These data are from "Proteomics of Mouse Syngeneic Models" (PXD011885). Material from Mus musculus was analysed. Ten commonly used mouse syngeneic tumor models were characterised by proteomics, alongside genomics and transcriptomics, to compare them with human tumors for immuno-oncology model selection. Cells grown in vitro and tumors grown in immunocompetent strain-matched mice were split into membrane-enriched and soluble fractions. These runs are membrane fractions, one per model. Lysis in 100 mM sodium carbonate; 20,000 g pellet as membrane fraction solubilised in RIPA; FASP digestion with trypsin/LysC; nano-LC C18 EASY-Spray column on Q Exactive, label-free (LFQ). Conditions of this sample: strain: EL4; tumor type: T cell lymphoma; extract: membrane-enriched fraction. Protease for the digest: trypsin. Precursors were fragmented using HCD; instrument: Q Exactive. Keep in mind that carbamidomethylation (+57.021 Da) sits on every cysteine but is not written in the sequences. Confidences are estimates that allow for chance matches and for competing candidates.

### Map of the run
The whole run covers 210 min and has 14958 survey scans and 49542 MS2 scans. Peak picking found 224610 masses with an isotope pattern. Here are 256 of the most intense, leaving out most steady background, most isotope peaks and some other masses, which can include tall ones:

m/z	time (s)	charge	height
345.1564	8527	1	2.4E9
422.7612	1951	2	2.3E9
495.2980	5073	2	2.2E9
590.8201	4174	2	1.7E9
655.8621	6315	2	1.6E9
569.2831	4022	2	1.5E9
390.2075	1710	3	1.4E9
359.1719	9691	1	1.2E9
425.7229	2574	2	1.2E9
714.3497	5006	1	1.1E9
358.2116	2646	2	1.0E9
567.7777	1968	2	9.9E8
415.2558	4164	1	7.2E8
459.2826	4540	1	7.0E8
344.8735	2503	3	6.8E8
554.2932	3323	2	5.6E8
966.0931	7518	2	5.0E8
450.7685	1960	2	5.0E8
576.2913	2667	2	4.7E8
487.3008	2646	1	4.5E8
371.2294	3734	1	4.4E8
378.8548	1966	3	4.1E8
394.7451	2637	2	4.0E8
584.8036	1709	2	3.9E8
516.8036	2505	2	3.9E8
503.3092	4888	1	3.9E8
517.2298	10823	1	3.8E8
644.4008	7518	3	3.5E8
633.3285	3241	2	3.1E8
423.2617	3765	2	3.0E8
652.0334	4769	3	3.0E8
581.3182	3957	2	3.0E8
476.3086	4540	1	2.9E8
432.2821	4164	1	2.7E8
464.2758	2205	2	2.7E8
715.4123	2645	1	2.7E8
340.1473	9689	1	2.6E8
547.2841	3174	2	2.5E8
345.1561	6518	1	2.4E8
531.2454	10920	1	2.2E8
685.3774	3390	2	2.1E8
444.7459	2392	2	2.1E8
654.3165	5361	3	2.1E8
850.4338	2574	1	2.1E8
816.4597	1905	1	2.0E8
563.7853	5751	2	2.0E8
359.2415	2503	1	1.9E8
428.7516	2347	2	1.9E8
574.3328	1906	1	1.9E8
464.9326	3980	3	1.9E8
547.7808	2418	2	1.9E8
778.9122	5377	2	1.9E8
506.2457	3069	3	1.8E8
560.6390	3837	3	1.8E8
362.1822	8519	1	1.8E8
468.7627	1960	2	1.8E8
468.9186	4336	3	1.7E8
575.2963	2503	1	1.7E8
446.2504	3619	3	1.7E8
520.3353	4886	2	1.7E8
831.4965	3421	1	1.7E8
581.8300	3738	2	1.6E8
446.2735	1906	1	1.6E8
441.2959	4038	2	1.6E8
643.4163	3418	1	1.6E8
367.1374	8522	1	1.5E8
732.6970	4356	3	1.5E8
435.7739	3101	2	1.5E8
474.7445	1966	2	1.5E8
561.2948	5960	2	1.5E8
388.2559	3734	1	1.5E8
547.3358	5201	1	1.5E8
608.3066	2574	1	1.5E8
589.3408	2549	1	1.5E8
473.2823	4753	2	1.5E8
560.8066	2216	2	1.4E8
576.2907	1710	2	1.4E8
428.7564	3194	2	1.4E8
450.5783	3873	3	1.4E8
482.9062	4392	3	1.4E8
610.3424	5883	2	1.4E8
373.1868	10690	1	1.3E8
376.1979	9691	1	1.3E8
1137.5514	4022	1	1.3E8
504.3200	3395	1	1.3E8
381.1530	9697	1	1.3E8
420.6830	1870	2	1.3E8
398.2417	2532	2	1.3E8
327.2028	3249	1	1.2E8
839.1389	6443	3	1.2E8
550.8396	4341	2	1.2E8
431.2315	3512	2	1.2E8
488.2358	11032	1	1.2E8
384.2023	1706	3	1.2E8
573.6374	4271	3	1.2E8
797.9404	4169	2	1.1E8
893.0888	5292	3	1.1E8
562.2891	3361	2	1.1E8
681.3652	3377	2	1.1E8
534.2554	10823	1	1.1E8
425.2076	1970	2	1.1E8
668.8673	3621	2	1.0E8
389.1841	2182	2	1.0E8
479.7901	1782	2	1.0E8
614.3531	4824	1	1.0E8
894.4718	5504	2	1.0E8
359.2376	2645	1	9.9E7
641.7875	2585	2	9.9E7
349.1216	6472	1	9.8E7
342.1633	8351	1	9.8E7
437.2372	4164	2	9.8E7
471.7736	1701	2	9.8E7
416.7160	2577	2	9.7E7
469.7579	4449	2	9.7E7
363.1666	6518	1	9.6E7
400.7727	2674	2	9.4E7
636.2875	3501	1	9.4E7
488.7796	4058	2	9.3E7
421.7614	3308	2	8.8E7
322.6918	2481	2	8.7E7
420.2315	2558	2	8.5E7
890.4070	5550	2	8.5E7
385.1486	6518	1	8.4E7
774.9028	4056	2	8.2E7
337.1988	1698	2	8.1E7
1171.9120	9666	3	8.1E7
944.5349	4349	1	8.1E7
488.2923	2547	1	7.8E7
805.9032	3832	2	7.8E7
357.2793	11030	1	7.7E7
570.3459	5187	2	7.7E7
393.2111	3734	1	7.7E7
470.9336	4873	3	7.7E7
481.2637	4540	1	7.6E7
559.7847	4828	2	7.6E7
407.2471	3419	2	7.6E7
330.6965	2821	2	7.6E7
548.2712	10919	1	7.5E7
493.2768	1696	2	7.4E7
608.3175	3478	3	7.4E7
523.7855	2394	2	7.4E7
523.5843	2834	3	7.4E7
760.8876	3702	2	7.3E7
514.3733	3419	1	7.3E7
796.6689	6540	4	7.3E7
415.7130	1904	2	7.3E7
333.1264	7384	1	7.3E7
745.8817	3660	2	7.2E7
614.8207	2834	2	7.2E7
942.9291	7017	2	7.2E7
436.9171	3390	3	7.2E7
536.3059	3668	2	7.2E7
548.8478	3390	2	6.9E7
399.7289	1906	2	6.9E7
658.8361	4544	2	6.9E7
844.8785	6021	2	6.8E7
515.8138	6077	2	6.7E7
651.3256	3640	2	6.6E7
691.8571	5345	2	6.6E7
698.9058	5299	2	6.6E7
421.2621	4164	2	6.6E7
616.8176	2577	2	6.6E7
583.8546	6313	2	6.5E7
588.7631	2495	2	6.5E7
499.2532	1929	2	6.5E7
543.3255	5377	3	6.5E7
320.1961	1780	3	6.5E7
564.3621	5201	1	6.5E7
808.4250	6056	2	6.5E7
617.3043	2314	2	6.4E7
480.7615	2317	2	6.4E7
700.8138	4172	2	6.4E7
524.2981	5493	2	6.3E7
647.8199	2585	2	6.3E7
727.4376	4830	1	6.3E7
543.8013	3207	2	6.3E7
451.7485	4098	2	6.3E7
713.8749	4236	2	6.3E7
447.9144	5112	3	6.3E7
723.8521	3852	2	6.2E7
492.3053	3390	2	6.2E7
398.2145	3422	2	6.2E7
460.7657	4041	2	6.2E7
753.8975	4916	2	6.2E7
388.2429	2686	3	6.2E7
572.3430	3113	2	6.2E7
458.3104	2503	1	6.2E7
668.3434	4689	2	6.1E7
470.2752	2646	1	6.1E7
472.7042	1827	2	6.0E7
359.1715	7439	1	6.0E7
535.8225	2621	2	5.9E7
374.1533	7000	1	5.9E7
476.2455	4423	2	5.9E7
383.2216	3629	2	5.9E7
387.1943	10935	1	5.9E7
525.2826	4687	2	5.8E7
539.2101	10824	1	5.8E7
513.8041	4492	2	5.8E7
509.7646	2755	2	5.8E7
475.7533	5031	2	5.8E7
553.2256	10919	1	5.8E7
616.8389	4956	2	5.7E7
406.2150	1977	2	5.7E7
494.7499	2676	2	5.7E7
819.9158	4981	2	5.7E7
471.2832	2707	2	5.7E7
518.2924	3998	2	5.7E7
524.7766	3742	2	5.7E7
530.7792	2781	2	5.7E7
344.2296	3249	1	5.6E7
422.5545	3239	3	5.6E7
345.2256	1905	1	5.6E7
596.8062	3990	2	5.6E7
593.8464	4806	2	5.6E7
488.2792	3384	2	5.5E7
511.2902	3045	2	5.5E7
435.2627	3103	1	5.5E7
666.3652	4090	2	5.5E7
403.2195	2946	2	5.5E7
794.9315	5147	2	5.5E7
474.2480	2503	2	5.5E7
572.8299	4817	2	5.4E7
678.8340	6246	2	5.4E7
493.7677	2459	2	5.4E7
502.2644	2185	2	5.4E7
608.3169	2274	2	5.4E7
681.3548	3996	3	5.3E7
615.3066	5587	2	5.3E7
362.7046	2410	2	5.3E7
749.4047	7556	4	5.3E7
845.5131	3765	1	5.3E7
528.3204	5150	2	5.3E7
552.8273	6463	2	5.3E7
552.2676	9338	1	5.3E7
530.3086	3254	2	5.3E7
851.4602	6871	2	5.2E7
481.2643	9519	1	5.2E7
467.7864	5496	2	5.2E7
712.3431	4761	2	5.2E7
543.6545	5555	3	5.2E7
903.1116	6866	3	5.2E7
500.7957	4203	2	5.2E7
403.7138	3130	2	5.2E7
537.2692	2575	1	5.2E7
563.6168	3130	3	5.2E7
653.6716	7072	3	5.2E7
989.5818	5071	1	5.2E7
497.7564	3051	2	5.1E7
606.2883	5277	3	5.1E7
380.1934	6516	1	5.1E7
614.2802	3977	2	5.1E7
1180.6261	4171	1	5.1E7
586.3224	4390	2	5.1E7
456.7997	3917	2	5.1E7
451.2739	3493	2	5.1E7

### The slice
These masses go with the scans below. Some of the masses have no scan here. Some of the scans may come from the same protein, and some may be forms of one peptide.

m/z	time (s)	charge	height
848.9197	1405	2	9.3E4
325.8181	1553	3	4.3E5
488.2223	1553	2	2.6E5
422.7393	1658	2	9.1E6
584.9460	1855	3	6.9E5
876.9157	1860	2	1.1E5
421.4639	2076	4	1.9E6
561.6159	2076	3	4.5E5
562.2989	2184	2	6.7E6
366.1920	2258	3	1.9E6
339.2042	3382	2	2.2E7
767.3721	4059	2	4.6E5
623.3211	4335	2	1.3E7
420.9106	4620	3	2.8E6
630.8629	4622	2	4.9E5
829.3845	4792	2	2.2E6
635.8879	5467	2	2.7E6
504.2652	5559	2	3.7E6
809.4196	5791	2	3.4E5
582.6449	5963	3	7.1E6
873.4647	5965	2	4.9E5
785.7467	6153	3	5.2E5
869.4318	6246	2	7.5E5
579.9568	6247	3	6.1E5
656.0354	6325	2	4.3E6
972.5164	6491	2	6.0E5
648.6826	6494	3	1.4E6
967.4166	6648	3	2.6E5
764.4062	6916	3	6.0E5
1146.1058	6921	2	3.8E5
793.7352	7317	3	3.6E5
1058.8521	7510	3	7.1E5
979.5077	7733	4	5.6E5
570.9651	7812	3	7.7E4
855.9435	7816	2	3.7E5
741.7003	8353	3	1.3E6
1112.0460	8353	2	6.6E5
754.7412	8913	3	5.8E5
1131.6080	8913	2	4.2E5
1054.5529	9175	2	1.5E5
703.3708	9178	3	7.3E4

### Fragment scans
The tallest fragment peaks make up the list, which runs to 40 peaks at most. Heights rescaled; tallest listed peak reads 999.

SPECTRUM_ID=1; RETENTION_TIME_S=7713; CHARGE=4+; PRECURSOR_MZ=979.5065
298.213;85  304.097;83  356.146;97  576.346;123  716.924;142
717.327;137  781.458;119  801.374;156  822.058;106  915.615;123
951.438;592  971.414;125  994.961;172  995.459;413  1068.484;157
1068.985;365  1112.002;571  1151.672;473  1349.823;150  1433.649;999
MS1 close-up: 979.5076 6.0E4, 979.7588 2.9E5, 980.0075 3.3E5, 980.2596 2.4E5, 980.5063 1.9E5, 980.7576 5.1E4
Assignment: VVVLSSRPVVDVVTELSFSPEEIPVHEVECSYSAR
Chance of being right: 0.90
Could also be: none found
Peak labels:
  1433.649 y12
  951.438 y16^2+
  1112.002 y19^2+
  1151.672 b11
  1068.985 y18^2+ M+1
  994.961 y17^2+
  1068.484 y18^2+
  1349.823 b13
  716.924 b14-H2O^2+
  717.327 y12^2+
  971.414 y8
  576.346 b11^2+
  781.458 b15-H2O^2+
  356.146 internal-PEE
  298.213 b3

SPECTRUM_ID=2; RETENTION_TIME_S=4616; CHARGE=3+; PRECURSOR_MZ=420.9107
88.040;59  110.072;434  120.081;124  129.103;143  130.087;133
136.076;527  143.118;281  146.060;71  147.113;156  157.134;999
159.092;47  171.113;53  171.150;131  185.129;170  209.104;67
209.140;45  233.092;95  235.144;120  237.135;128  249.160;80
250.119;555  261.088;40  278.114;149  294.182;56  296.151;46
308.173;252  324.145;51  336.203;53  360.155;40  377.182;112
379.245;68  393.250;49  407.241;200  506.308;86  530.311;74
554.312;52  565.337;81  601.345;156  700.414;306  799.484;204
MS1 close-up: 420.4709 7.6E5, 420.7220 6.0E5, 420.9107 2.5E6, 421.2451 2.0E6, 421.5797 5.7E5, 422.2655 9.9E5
Assignment: AINYVVAHVFK
Chance of being right: 0.99
Could also be: none found
Peak labels:
  157.134 a2
  250.119 internal-NY-CO
  136.076 imm Y
  110.072 imm H
  700.414 y6
  143.118 internal-VA-CO
  308.173 internal-VAH
  799.484 y7
  407.241 internal-VVAH
  185.129 b2
  601.345 y5
  147.113 y1
  278.114 internal-NY
  129.103 y1-H2O
  130.087 y1-NH3
  237.135 internal-HV
  120.081 imm F
  377.182 internal-NYV
  530.311 y4
  209.104 internal-AH
  294.182 y2
  171.113 internal-VA
  393.250 y3
  209.140 internal-HV-CO

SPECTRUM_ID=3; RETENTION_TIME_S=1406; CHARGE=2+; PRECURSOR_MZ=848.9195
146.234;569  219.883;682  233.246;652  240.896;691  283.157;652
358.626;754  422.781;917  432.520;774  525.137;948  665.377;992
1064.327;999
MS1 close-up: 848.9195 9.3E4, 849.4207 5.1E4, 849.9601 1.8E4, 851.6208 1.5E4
Assignment: SVASEAGQGGTSSFQRK
Chance of being right: 0.60
Could also be: none found
Peak labels:
  665.377 y5

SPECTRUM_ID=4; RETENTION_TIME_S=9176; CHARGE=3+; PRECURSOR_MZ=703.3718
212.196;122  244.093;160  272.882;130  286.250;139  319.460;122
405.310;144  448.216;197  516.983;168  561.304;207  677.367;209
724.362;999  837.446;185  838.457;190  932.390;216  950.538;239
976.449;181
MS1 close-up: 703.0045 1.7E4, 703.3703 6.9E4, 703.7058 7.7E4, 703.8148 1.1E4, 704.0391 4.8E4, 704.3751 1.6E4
Assignment: DQASDGLSSALLILYLDSAR
Chance of being right: 0.90
Could also be: none found
Peak labels:
  724.362 y6
  950.538 y8
  932.390 b10
  561.304 y5
  448.216 y4
  838.457 y7 M+1
  837.446 y7
  244.093 b2

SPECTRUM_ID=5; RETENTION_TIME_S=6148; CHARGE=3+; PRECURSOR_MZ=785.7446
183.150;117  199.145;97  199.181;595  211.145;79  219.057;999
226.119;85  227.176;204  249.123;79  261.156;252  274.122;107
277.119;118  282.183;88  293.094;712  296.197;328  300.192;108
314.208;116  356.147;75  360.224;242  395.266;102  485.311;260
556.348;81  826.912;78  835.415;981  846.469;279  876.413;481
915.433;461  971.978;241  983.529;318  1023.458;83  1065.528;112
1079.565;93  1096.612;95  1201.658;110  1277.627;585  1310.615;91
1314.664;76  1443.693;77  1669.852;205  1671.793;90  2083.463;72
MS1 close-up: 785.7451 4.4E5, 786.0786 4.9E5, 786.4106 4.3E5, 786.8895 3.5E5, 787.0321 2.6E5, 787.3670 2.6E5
Assignment: LLSVLCPEESMIHSSAQIVNK
Chance of being right: 0.99
Could also be: none found
Peak labels:
  835.415 y15^2+
  199.181 a2
  915.433 y16^2+
  296.197 b3-H2O
  983.529 y9
  846.469 y8
  261.156 y2
  360.224 y3
  971.978 y17^2+
  227.176 b2
  314.208 b3
  300.192 internal-LSV
  274.122 internal-LC
  395.266 b4-H2O
  1096.612 y10
  282.183 internal-LSV-H2O
  356.147 internal-PEE
Likely also present: FELTCYSLAPQIK (2+, m/z 785.41): b2 277.119, y4 485.311, y5 556.348, y9 1079.565, b11 1310.615

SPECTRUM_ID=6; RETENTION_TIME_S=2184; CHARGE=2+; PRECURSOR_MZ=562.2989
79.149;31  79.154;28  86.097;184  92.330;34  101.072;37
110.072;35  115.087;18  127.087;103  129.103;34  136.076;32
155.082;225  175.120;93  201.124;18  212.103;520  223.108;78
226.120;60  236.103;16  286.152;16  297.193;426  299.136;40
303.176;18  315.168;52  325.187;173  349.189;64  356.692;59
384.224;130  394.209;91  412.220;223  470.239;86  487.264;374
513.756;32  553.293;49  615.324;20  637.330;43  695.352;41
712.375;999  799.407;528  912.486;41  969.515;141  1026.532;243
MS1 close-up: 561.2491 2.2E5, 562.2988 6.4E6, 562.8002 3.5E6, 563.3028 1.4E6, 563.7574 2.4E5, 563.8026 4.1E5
Assignment: PGGLSPQPSQR
Chance of being right: 0.99
Could also be: none found
Peak labels:
  712.375 y6
  799.407 y7
  212.103 b3
  297.193 a4
  487.264 y4
  1026.532 y10
  155.082 b2
  412.220 b5
  86.097 imm L/I
  325.187 b4
  969.515 y9
  384.224 a5
  127.087 a2
  175.120 y1
  394.209 b5-H2O
  470.239 y4-NH3
  226.120 internal-PQ
  356.692 y6^2+
  315.168 internal-GGLS
  553.293 precursor-H2O^2+
  637.330 b7
  695.352 y6-NH3
  912.486 y8
  101.072 imm Q
  615.324 y5
  201.124 internal-LS
  303.176 y2
  286.152 y2-NH3

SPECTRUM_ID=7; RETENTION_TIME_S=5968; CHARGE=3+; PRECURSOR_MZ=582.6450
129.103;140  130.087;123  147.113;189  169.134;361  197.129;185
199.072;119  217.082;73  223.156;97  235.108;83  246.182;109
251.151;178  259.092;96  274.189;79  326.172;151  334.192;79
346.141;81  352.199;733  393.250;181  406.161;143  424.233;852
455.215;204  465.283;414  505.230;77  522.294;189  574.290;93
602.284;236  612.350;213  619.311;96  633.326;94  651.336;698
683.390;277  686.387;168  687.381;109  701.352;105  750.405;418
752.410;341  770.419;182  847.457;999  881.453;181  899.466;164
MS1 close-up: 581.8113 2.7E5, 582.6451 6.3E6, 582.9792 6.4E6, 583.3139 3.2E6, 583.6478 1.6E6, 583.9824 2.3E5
Assignment: TLHIFASEPVEEFVK
Chance of being right: 0.99
Could also be: none found
Peak labels:
  847.457 y7
  424.233 y7^2+
  352.199 b3
  651.336 y5
  750.405 y6
  465.283 b4
  752.410 b7-H2O
  683.390 b6
  602.284 internal-PVEEF
  612.350 b5
  455.215 internal-EPVE
  147.113 y1
  522.294 y4
  197.129 y3^2+
  770.419 b7
  881.453 b8-H2O
  393.250 y3
  251.151 internal-LH
  899.466 b8
  326.172 y5^2+
  406.161 internal-EEF
  129.103 y1-H2O
  130.087 y1-NH3
  199.072 internal-SE-H2O
  246.182 y2
  701.352 internal-PVEEFV
  223.156 internal-LH-CO
  259.092 internal-EE
  633.326 y5-H2O
  334.192 b3-H2O
  505.230 internal-VEEF
  217.082 internal-SE

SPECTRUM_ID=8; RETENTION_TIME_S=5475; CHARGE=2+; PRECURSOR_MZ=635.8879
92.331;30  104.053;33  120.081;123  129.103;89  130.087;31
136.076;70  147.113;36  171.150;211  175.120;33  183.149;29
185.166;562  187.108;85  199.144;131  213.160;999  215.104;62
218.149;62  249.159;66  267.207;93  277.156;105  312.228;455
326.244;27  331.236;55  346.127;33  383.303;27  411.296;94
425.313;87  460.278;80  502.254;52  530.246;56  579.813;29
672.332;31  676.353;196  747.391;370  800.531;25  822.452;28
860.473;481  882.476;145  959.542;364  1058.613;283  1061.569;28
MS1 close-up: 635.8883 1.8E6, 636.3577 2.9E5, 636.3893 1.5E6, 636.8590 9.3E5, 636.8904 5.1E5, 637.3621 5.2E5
Assignment: VLVVLASEELAK
Chance of being right: 0.99
Could also be: none found
Peak labels:
  213.160 b2
  185.166 a2
  860.473 y8
  312.228 b3
  747.391 y7
  959.542 y9
  1058.613 y10
  171.150 internal-VV-CO
  676.353 y6
  199.144 internal-VV
  411.296 b4
  129.103 y1-H2O
  425.313 internal-LVVL
  460.278 y4
  218.149 y2
  331.236 y3
  147.113 y1
  346.127 internal-SEE
  130.087 y1-NH3
  383.303 a4

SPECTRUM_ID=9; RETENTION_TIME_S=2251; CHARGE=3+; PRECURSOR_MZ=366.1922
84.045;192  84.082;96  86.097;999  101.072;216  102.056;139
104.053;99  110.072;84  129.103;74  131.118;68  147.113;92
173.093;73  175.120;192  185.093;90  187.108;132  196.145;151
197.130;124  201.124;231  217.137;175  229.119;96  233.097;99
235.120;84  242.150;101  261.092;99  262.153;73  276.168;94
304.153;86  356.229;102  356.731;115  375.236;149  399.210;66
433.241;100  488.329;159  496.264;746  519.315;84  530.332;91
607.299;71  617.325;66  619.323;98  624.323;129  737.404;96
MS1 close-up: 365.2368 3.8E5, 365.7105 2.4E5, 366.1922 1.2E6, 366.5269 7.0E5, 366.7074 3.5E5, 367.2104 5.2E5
Assignment: VEMLQPHSR
Chance of being right: 0.99
Could also be: none found
Peak labels:
  86.097 imm L/I
  496.264 y4
  201.124 a2
  101.072 imm Q
  84.045 imm E-H2O
  175.120 y1
  102.056 imm E
  624.323 y5
  242.150 internal-LQ
  261.092 internal-EM
  233.097 internal-EM-CO
  104.053 imm M
  737.404 y6
  229.119 b2
  304.153 y5-NH3^2+
  110.072 imm H
  235.120 internal-PH
  262.153 y2
  607.299 y5-NH3
  399.210 y3

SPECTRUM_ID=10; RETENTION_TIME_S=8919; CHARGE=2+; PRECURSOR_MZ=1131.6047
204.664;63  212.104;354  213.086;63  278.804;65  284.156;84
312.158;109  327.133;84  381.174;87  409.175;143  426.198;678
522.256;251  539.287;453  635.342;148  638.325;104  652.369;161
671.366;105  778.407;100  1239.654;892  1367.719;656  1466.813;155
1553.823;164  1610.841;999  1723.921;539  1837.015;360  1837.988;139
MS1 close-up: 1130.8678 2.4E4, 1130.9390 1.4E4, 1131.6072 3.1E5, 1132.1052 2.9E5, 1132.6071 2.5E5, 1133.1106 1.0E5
Assignment: NPDVLLGSVQPMFLLTNTFR
Chance of being right: 0.90
Could also be: none found
Peak labels:
  1610.841 y14
  1239.654 y10
  426.198 b4
  1367.719 y11
  1723.921 y15
  539.287 b5
  1837.015 y16
  212.104 b2
  522.256 b5-NH3
  1553.823 y13
  652.369 b6
  635.342 b6-NH3
  409.175 b4-NH3
  312.158 internal-PDV
  638.325 y5
  778.407 b8-H2O
  327.133 b3
  213.086 internal-PD

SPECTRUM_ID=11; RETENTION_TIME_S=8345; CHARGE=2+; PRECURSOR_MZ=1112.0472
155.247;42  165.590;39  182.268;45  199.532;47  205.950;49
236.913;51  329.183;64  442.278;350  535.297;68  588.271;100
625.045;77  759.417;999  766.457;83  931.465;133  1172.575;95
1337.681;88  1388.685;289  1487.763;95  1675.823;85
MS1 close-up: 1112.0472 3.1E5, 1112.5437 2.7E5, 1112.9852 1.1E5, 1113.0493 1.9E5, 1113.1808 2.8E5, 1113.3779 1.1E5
Assignment: QSLFEMVSELQGDPGYPLGR
Chance of being right: 0.90
Could also be: none found
Peak labels:
  759.417 y7
  442.278 y4
  1388.685 y13
  931.465 y9
  588.271 b5-NH3
  1487.763 y14
  329.183 b3

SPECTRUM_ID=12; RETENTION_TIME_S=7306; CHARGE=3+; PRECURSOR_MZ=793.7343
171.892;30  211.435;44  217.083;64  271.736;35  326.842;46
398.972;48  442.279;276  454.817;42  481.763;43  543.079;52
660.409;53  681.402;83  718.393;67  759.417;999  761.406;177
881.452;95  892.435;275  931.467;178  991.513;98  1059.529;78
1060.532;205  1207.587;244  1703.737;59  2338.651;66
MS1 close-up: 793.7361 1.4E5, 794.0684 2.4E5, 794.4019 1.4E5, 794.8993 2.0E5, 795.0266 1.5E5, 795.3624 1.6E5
Compared with scan 11, this peptide measures about 156.10 Da heavier. Recurring here: that scan's y4, y7 and y9.
Assignment: RQSLFEMVSELQGDPGYPLGR
Chance of being right: 0.90
Could also be: none found
Peak labels:
  759.417 y7
  442.279 y4
  892.435 b7
  1207.587 b10
  1060.532 b9-H2O
  931.467 y9
  761.406 b6
  991.513 b8
  1059.529 y10
  217.083 internal-SE

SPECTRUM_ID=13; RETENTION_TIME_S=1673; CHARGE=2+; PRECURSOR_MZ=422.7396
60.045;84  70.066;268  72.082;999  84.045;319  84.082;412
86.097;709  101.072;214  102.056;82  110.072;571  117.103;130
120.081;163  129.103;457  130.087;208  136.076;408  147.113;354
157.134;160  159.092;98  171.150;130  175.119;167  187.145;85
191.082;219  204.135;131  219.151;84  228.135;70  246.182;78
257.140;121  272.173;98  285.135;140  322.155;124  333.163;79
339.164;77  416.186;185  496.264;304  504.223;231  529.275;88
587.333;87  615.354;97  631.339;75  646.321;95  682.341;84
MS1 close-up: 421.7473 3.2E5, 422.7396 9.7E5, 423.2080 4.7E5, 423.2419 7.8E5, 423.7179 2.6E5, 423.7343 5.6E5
Assignment: HFVSVQK
Chance of being right: 0.85
Could also be: none found
Peak labels:
  72.082 imm V
  110.072 imm H
  129.103 y1-H2O
  84.082 imm K-NH3
  147.113 y1
  84.045 imm Q-NH3
  101.072 imm Q
  130.087 y1-NH3
  120.081 imm F
  285.135 b2
  257.140 a2
  60.045 imm S

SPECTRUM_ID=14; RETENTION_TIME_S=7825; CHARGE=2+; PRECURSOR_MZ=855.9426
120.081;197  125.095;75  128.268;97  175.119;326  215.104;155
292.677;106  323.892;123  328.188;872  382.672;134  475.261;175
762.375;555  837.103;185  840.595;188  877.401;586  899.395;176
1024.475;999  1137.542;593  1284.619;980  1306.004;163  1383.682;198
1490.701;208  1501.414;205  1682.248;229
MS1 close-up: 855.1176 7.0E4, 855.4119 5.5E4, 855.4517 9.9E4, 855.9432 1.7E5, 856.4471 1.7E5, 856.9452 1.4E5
Assignment: VDLVFLFDGSQSLDR
Chance of being right: 0.99
Could also be: none found
Peak labels:
  1024.475 y9
  1284.619 y11
  328.188 b3
  1137.542 y10
  877.401 y8
  762.375 y7
  175.119 y1
  1383.682 y12
  120.081 imm F
  215.104 b2

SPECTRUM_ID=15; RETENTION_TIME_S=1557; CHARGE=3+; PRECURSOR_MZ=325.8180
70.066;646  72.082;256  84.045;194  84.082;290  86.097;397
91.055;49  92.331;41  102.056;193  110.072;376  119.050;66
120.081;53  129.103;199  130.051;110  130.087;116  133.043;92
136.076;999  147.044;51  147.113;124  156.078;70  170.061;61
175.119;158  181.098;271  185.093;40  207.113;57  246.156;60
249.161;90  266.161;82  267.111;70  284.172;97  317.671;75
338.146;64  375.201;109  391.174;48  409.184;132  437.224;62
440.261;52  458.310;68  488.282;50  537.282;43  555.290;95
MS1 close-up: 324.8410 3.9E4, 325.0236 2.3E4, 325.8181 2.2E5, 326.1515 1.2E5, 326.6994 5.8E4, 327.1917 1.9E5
Assignment: YCPDGVHK
Chance of being right: 0.98
Could also be: none found
Peak labels:
  136.076 imm Y
  70.066 imm P
  110.072 imm H
  84.082 imm K-NH3
  72.082 imm V
  129.103 y1-H2O
  409.184 internal-DGVH
  147.113 y1
  130.087 y1-NH3
  284.172 y2
  555.290 y5
  133.043 imm C(cam)
  266.161 y2-H2O
  317.671 y6-H2O^2+
  440.261 y4
  537.282 y5-H2O

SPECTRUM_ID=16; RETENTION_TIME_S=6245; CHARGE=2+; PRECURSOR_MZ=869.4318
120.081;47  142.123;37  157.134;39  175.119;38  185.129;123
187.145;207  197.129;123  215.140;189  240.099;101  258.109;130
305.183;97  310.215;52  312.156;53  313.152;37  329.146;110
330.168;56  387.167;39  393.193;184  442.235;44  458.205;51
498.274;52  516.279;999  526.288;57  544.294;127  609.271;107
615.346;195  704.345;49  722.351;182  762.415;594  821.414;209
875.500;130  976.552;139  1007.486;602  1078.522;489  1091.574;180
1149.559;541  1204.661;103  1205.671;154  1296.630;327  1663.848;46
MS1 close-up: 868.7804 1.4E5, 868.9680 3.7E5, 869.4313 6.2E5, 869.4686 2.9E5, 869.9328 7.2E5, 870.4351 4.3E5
Assignment: LAEQFAAGEVLTDMSR
Chance of being right: 0.99
Could also be: none found
Peak labels:
  1007.486 y9
  1149.559 y11
  1078.522 y10
  1296.630 y12
  821.414 y7
  187.145 internal-LT-CO
  215.140 internal-LT
  393.193 y3
  722.351 y6
  258.109 internal-EQ
  185.129 b2
  197.129 internal-LT-H2O
  329.146 internal-AEQ
  609.271 y5
  240.099 internal-EQ-H2O
  330.168 internal-LTD
  312.156 internal-LTD-H2O
  704.345 y6-H2O
  120.081 imm F
  442.235 b4
  157.134 a2
  175.119 y1

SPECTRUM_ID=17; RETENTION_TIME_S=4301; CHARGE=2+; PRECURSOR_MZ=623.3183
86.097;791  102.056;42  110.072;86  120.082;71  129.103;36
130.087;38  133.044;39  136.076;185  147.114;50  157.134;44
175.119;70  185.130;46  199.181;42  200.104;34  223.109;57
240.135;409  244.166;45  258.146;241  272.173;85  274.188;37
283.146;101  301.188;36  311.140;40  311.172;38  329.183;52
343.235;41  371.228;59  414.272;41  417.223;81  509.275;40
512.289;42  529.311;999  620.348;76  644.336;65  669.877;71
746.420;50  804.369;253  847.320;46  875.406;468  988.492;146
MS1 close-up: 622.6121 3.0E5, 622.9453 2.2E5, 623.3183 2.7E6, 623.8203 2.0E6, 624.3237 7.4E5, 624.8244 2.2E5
Assignment: GSLLACDPGLSR
Chance of being right: 0.99
Could also be: none found
Peak labels:
  529.311 y5
  86.097 imm L/I
  875.406 y8
  240.135 b3-H2O
  804.369 y7
  258.146 b3
  988.492 y9
  175.119 y1
  644.336 y6
  371.228 b4
  185.130 internal-LA
  157.134 internal-LA-CO
  512.289 y5-NH3
  343.235 a4
  133.044 imm C(cam)

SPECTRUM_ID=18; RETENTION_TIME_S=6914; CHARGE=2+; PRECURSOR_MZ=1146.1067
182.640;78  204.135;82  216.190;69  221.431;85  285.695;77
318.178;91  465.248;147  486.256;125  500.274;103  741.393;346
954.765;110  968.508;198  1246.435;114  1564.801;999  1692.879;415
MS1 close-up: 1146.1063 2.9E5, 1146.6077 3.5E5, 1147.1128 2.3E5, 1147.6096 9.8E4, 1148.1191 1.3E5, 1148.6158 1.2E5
Assignment: LTDVAVGAPLEEQGAVYIFNGK
Chance of being right: 0.90
Could also be: none found
Peak labels:
  1564.801 y14
  1692.879 y16
  741.393 y6
  968.508 y9
  465.248 y4
  500.274 b5
  318.178 y3
  204.135 y2

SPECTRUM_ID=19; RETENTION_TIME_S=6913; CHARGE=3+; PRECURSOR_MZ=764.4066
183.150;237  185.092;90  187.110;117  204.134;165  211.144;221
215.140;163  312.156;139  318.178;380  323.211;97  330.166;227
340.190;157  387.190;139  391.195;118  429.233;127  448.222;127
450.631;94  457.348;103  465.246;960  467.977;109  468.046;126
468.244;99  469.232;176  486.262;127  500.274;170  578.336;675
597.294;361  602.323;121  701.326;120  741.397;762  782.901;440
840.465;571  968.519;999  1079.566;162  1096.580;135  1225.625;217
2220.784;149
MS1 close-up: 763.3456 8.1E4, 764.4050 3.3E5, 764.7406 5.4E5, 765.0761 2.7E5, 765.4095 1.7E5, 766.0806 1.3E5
The same neutral mass as scan 18, in a different charge state and at about the same time. The peaks in common include scan 18's b5, y2, y3, y4, y6 and y9.
Assignment: LTDVAVGAPLEEQGAVYIFNGK
Chance of being right: 0.99
Could also be: none found
Peak labels:
  968.519 y9
  465.246 y4
  741.397 y6
  578.336 y5
  840.465 y7
  782.901 y14^2+
  318.178 y3
  183.150 internal-PL-CO
  330.166 b3
  211.144 internal-PL
  1225.625 y11
  469.232 internal-PLEE
  500.274 b5
  204.134 y2
  215.140 b2
  1079.566 y10-NH3
  340.190 internal-PLE
  312.156 b3-H2O
  387.190 internal-TDVA
  1096.580 y10
  429.233 b4
  448.222 y4-NH3
  391.195 internal-GAVY
  187.110 y2-NH3

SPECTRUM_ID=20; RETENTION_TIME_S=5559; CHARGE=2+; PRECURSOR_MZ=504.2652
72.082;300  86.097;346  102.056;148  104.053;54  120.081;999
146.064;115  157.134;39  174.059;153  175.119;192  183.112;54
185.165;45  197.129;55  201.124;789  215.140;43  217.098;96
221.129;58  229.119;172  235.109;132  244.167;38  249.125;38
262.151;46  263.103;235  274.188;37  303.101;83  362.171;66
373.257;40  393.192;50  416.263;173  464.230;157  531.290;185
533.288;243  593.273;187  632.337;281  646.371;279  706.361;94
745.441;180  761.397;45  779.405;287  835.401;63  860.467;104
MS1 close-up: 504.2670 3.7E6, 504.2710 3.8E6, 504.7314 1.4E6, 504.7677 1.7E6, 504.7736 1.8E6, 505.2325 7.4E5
Assignment: DLFTDLQR
Chance of being right: 0.99
Could also be: none found
Peak labels:
  120.081 imm F
  201.124 a2
  86.097 imm L/I
  779.405 y6
  632.337 y5
  175.119 y1
  531.290 y4
  416.263 y3
  229.119 b2
  221.129 internal-FT-CO
  761.397 y6-H2O
  249.125 internal-FT

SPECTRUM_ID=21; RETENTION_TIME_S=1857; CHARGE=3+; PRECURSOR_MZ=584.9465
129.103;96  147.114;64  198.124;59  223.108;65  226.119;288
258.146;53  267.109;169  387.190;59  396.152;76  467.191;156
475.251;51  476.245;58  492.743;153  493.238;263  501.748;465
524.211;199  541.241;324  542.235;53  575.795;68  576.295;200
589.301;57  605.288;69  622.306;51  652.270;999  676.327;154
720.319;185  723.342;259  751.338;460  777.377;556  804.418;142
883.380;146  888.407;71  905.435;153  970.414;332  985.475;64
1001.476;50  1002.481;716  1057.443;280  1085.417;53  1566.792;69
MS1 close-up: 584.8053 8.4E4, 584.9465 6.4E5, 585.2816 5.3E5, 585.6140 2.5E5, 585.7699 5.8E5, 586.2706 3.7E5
Assignment: HEEAGQVPQTSNAQEK
Chance of being right: 0.99
Could also be: none found
Peak labels:
  652.270 b6
  1002.481 y9
  777.377 y7
  501.748 y9^2+
  751.338 b7
  226.119 internal-PQ
  493.238 y9-NH3^2+
  723.342 a7
  524.211 b5
  267.109 b2
  467.191 b4
  676.327 y6
  492.743 y9-H2O^2+
  905.435 y8
  129.103 y1-H2O
  396.152 b3
  888.407 y8-NH3
  147.114 y1
  387.190 y3-NH3
  198.124 internal-PQ-CO
  589.301 y5
  258.146 y2-H2O
  475.251 y4

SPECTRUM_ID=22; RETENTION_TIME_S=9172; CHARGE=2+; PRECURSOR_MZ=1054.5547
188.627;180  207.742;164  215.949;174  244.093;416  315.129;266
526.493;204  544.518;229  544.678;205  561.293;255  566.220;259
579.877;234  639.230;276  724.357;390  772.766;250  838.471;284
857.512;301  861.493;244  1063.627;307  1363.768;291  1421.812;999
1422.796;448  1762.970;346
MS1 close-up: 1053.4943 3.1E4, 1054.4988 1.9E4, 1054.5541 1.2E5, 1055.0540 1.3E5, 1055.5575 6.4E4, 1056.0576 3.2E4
Same neutral mass as scan 4, at another charge and at about the same time. Recurring here: scan 4's b2, y5 and y6.
Assignment: DQASDGLSSALLILYLDSAR
Chance of being right: 0.90
Could also be: none found
Peak labels:
  1421.812 y13
  244.093 b2
  724.357 y6
  1063.627 y9
  315.129 b3
  561.293 y5

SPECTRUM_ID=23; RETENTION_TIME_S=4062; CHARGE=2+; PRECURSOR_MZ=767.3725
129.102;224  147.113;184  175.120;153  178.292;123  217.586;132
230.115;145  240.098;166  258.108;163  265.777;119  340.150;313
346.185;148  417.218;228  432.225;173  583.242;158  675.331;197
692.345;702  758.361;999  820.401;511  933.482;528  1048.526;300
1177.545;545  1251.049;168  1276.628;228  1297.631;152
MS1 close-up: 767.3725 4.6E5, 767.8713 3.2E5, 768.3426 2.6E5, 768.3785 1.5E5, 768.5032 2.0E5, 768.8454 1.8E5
Assignment: QEVEDLQFQAGNR
Chance of being right: 0.99
Could also be: none found
Peak labels:
  758.361 precursor-H2O^2+
  692.345 y6
  1177.545 y10
  933.482 y8
  820.401 y7
  340.150 b3-NH3
  1048.526 y9
  417.218 y4
  1276.628 y11
  675.331 y6-NH3
  240.098 b2-H2O
  258.108 b2
  583.242 b5-H2O
  175.120 y1
  346.185 y3
  230.115 a2

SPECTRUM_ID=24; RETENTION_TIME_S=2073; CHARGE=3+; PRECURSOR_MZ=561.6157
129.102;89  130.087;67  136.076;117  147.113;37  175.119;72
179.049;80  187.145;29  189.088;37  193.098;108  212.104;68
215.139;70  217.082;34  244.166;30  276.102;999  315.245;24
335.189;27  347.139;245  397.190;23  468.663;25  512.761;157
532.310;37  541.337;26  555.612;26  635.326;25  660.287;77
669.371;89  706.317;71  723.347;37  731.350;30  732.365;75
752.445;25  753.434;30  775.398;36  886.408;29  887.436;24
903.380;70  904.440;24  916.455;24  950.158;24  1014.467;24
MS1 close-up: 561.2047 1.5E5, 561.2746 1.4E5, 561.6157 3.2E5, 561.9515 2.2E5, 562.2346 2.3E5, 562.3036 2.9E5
Assignment: QERPPDYQHSAQVK
Chance of being right: 0.90
Could also be: none found
Peak labels:
  136.076 imm Y
  129.102 y1-H2O
  669.371 y6
  706.317 b6-NH3
  130.087 y1-NH3
  723.347 b6
  532.310 y5
  147.113 y1
  886.408 b7
  335.189 y6^2+
  555.612 precursor-H2O^3+
  1014.467 b8

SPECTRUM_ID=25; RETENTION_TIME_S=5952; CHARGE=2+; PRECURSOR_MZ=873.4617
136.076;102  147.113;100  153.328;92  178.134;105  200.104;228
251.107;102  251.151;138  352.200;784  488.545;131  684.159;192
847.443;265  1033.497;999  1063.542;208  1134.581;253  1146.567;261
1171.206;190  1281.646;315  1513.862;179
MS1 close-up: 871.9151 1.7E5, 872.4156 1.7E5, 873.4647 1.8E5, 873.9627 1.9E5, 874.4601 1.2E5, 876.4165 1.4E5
Assignment: TLHIFASEPVEEFVK
Chance of being right: 0.90
Could also be: none found
Peak labels:
  352.200 b3
  1281.646 y11
  1134.581 y10
  1063.542 y9
  251.151 internal-LH
  147.113 y1

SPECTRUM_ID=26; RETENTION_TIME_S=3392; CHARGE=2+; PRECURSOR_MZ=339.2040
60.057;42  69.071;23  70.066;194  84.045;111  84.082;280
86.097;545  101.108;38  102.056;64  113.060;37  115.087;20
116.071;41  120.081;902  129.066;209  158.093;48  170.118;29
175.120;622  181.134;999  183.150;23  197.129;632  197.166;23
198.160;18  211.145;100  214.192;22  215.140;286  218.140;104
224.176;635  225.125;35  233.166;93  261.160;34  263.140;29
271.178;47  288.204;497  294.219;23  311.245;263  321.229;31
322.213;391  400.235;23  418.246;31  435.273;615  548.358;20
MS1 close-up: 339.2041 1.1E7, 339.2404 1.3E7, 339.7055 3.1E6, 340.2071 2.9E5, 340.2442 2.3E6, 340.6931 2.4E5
Assignment: none found

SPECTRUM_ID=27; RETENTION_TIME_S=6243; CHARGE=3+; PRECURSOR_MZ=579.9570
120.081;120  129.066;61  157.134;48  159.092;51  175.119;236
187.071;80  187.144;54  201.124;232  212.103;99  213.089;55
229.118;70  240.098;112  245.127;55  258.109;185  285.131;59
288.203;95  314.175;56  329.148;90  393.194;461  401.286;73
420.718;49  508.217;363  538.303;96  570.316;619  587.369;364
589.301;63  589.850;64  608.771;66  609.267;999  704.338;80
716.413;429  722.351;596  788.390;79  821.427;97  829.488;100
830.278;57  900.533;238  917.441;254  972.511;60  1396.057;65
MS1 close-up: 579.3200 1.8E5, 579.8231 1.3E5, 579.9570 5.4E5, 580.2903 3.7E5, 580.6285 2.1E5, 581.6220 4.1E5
Same neutral mass as scan 16, at another charge and at about the same time. Shared peaks include scan 16's y1, y3, y5, y6 and y7.
Assignment: LAEQFAAGEVLTDMSR
Chance of being right: 0.99
Could also be: none found
Peak labels:
  609.267 y5
  722.351 y6
  393.194 y3
  508.217 y4
  917.441 b9
  175.119 y1
  201.124 internal-EV-CO
  258.109 internal-EQ
  120.081 imm F
  240.098 internal-EQ-H2O
  821.427 y7
  329.148 internal-AEQ
  187.071 internal-GE
  704.338 y6-H2O
  788.390 b8
  229.118 internal-EV
  589.301 b5
  129.066 internal-AG
  314.175 b3
  245.127 y2-NH3
  157.134 a2

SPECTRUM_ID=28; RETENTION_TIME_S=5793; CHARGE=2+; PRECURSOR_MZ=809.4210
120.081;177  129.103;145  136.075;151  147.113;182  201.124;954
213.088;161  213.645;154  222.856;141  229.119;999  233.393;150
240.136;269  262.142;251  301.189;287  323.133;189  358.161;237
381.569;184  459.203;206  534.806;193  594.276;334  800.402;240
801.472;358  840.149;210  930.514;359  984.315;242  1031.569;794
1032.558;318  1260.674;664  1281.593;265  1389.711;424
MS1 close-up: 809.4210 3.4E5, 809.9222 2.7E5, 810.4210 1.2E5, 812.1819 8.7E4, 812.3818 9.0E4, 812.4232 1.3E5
Assignment: VEETQTELLEALDK
Chance of being right: 0.99
Could also be: none found
Peak labels:
  229.119 b2
  201.124 a2
  1031.569 y9
  1260.674 y11
  1389.711 y12
  930.514 y8
  801.472 y7
  262.142 y2
  800.402 precursor-H2O^2+
  358.161 b3
  147.113 y1
  129.103 y1-H2O

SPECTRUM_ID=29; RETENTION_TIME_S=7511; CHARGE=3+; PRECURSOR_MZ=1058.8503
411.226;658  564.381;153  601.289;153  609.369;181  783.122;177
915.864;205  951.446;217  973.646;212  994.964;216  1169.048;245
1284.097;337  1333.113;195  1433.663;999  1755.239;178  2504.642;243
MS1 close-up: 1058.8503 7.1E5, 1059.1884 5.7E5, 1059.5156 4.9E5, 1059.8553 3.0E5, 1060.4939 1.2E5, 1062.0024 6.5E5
Relative to scan 1, the neutral mass is about 740.47 Da lighter. Shared peaks include scan 1's y12, y16^2+ and y17^2+. Shifted by that mass: that scan's b13 to 609.369 (b6 here).
Assignment: PVVDVVTELSFSPEEIPVHEVECSYSAR
Chance of being right: 0.60
Could also be: none found
Peak labels:
  1433.663 y12
  411.226 b4
  951.446 y16^2+
  994.964 y17^2+
  1333.113 y23^2+
  609.369 b6

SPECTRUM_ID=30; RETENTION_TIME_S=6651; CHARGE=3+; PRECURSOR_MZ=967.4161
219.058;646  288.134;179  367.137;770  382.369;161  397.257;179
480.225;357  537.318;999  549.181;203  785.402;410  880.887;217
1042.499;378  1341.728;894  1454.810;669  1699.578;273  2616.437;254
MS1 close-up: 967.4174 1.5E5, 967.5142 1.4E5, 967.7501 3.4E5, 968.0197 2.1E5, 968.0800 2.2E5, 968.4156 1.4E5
Assignment: ASFSEDGSLMDGGMDLNMEQGMAEHLK
Chance of being right: 0.60
Could also be: none found
Peak labels:
  785.402 y7
  1042.499 y9
  880.887 y16^2+
  397.257 y3
  288.134 b3-H2O

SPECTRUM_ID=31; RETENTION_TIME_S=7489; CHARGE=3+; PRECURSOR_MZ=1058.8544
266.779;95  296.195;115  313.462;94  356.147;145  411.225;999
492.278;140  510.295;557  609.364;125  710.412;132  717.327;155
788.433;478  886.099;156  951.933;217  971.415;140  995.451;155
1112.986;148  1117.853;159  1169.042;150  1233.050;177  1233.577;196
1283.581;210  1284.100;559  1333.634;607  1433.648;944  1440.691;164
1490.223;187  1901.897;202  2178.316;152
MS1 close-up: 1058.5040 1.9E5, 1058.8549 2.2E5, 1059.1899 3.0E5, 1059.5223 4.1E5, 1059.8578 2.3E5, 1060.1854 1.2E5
Relative to scan 1, the neutral mass is about 740.46 Da lighter. The peaks in common include that scan's y8, y12 and y12^2+. Moved by the same mass: that scan's b11 to 411.225 (b4 here), b13 to 609.364 (b6 here).
Assignment: PVVDVVTELSFSPEEIPVHEVECSYSAR
Chance of being right: 0.90
Could also be: none found
Peak labels:
  411.225 b4
  1433.648 y12
  510.295 b5
  1283.581 y22^2+
  1901.897 y16
  1233.050 y21^2+
  717.327 y12^2+
  356.147 internal-PEE
  492.278 b5-H2O
  971.415 y8
  710.412 b7
  609.364 b6
  296.195 b3

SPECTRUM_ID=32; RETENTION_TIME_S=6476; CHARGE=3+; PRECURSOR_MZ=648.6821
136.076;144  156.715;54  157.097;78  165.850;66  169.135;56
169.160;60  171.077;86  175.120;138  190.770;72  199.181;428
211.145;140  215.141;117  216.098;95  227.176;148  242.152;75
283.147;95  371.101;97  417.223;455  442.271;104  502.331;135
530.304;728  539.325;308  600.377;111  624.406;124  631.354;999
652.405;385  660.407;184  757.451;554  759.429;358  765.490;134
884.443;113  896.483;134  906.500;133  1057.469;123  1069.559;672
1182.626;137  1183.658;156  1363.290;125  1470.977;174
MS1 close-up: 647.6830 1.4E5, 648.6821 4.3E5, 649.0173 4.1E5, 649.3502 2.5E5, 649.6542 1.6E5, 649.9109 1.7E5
Assignment: IPLSQLLTSDNMTINQR
Chance of being right: 0.99
Could also be: none found
Peak labels:
  631.354 y5
  530.304 y4
  417.223 y3
  199.181 internal-LL-CO
  652.405 b6
  539.325 b5
  227.176 internal-LL
  211.145 b2
  175.120 y1
  1182.626 b11
  765.490 b7
  624.406 a6
  215.141 internal-LT
  442.271 internal-LSQL
  216.098 internal-SQ
  242.152 internal-QL

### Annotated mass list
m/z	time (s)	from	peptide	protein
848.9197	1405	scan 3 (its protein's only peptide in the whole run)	SVASEAGQGGTSSFQRK (uncertain)	Elp4, if the peptide is right (rests on one peptide)
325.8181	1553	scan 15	YCPDGVHK	Vrk1
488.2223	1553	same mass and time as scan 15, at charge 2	YCPDGVHK	Vrk1
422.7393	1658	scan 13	HFVSVQK	Itgal
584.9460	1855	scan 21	HEEAGQVPQTSNAQEK	Ccdc69
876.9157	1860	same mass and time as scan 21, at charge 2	HEEAGQVPQTSNAQEK	Ccdc69
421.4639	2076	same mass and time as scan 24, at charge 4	QERPPDYQHSAQVK	Esyt2
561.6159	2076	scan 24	QERPPDYQHSAQVK	Esyt2
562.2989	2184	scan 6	PGGLSPQPSQR	Itgal
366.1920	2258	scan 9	VEMLQPHSR	Itgal
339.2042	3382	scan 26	no label	-
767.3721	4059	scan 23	QEVEDLQFQAGNR	Ccdc69
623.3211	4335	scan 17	GSLLACDPGLSR	Itgal
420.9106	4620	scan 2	AINYVVAHVFK	Itgal
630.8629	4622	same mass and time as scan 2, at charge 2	AINYVVAHVFK	Itgal
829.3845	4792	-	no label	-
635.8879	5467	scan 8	VLVVLASEELAK	Esyt2
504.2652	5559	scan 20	DLFTDLQR	Itgal
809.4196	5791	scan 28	VEETQTELLEALDK	Ccdc69
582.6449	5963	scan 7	TLHIFASEPVEEFVK	Itgal
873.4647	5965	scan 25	TLHIFASEPVEEFVK	Itgal
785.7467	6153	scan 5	LLSVLCPEESMIHSSAQIVNK	Eif2b3
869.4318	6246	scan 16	LAEQFAAGEVLTDMSR	Vrk1
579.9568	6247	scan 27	LAEQFAAGEVLTDMSR	Vrk1
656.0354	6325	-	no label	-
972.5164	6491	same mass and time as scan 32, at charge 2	IPLSQLLTSDNMTINQR	Esyt2
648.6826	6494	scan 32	IPLSQLLTSDNMTINQR	Esyt2
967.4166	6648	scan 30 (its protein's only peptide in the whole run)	ASFSEDGSLMDGGMDLNMEQGMAEHLK (uncertain)	Tmem208, if the peptide is right (rests on one peptide)
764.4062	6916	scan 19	LTDVAVGAPLEEQGAVYIFNGK	Itgal
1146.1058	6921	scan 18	LTDVAVGAPLEEQGAVYIFNGK	Itgal
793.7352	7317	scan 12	RQSLFEMVSELQGDPGYPLGR	Itgal
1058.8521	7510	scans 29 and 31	PVVDVVTELSFSPEEIPVHEVECSYSAR	Itgal
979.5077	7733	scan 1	VVVLSSRPVVDVVTELSFSPEEIPVHEVECSYSAR	Itgal
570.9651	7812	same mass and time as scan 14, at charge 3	VDLVFLFDGSQSLDR	Itgal
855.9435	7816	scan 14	VDLVFLFDGSQSLDR	Itgal
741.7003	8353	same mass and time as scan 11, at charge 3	QSLFEMVSELQGDPGYPLGR	Itgal
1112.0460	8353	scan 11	QSLFEMVSELQGDPGYPLGR	Itgal
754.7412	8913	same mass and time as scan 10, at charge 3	NPDVLLGSVQPMFLLTNTFR	Itgal
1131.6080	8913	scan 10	NPDVLLGSVQPMFLLTNTFR	Itgal
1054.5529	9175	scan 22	DQASDGLSSALLILYLDSAR	Esyt2
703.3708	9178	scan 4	DQASDGLSSALLILYLDSAR	Esyt2

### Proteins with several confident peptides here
- Scans 1, 2, 6, 7, 9, 10, 11, 12, 13, 14, 17, 18, 19, 20, 25 and 31: 14 peptides of Integrin alpha-L (Itgal, P24063). These scans cover residues 103-114, 152-166, 214-244, 287-293, 296-310, 320-327, 498-518, 534-566, 605-639 and 828-836 of its 1162 residues. Scan 29 may belong here too.
- Scans 4, 8, 22, 24 and 32: 4 peptides of Extended synaptotagmin-2 (Esyt2, Q3TZZ7). These scans cover residues 451-470, 542-558, 584-597 and 815-826 of its 845 residues.
- Scans 15, 16 and 27: 2 peptides of Serine/threonine-protein kinase VRK1 (Vrk1, Q80X41). These scans cover residues 19-34 and 204-211 of its 440 residues.
- Scans 21, 23 and 28: 3 peptides of Coiled-coil domain-containing protein 69 (Ccdc69, Q3TCJ8). These scans cover residues 17-30, 39-54 and 159-171 of its 202 residues.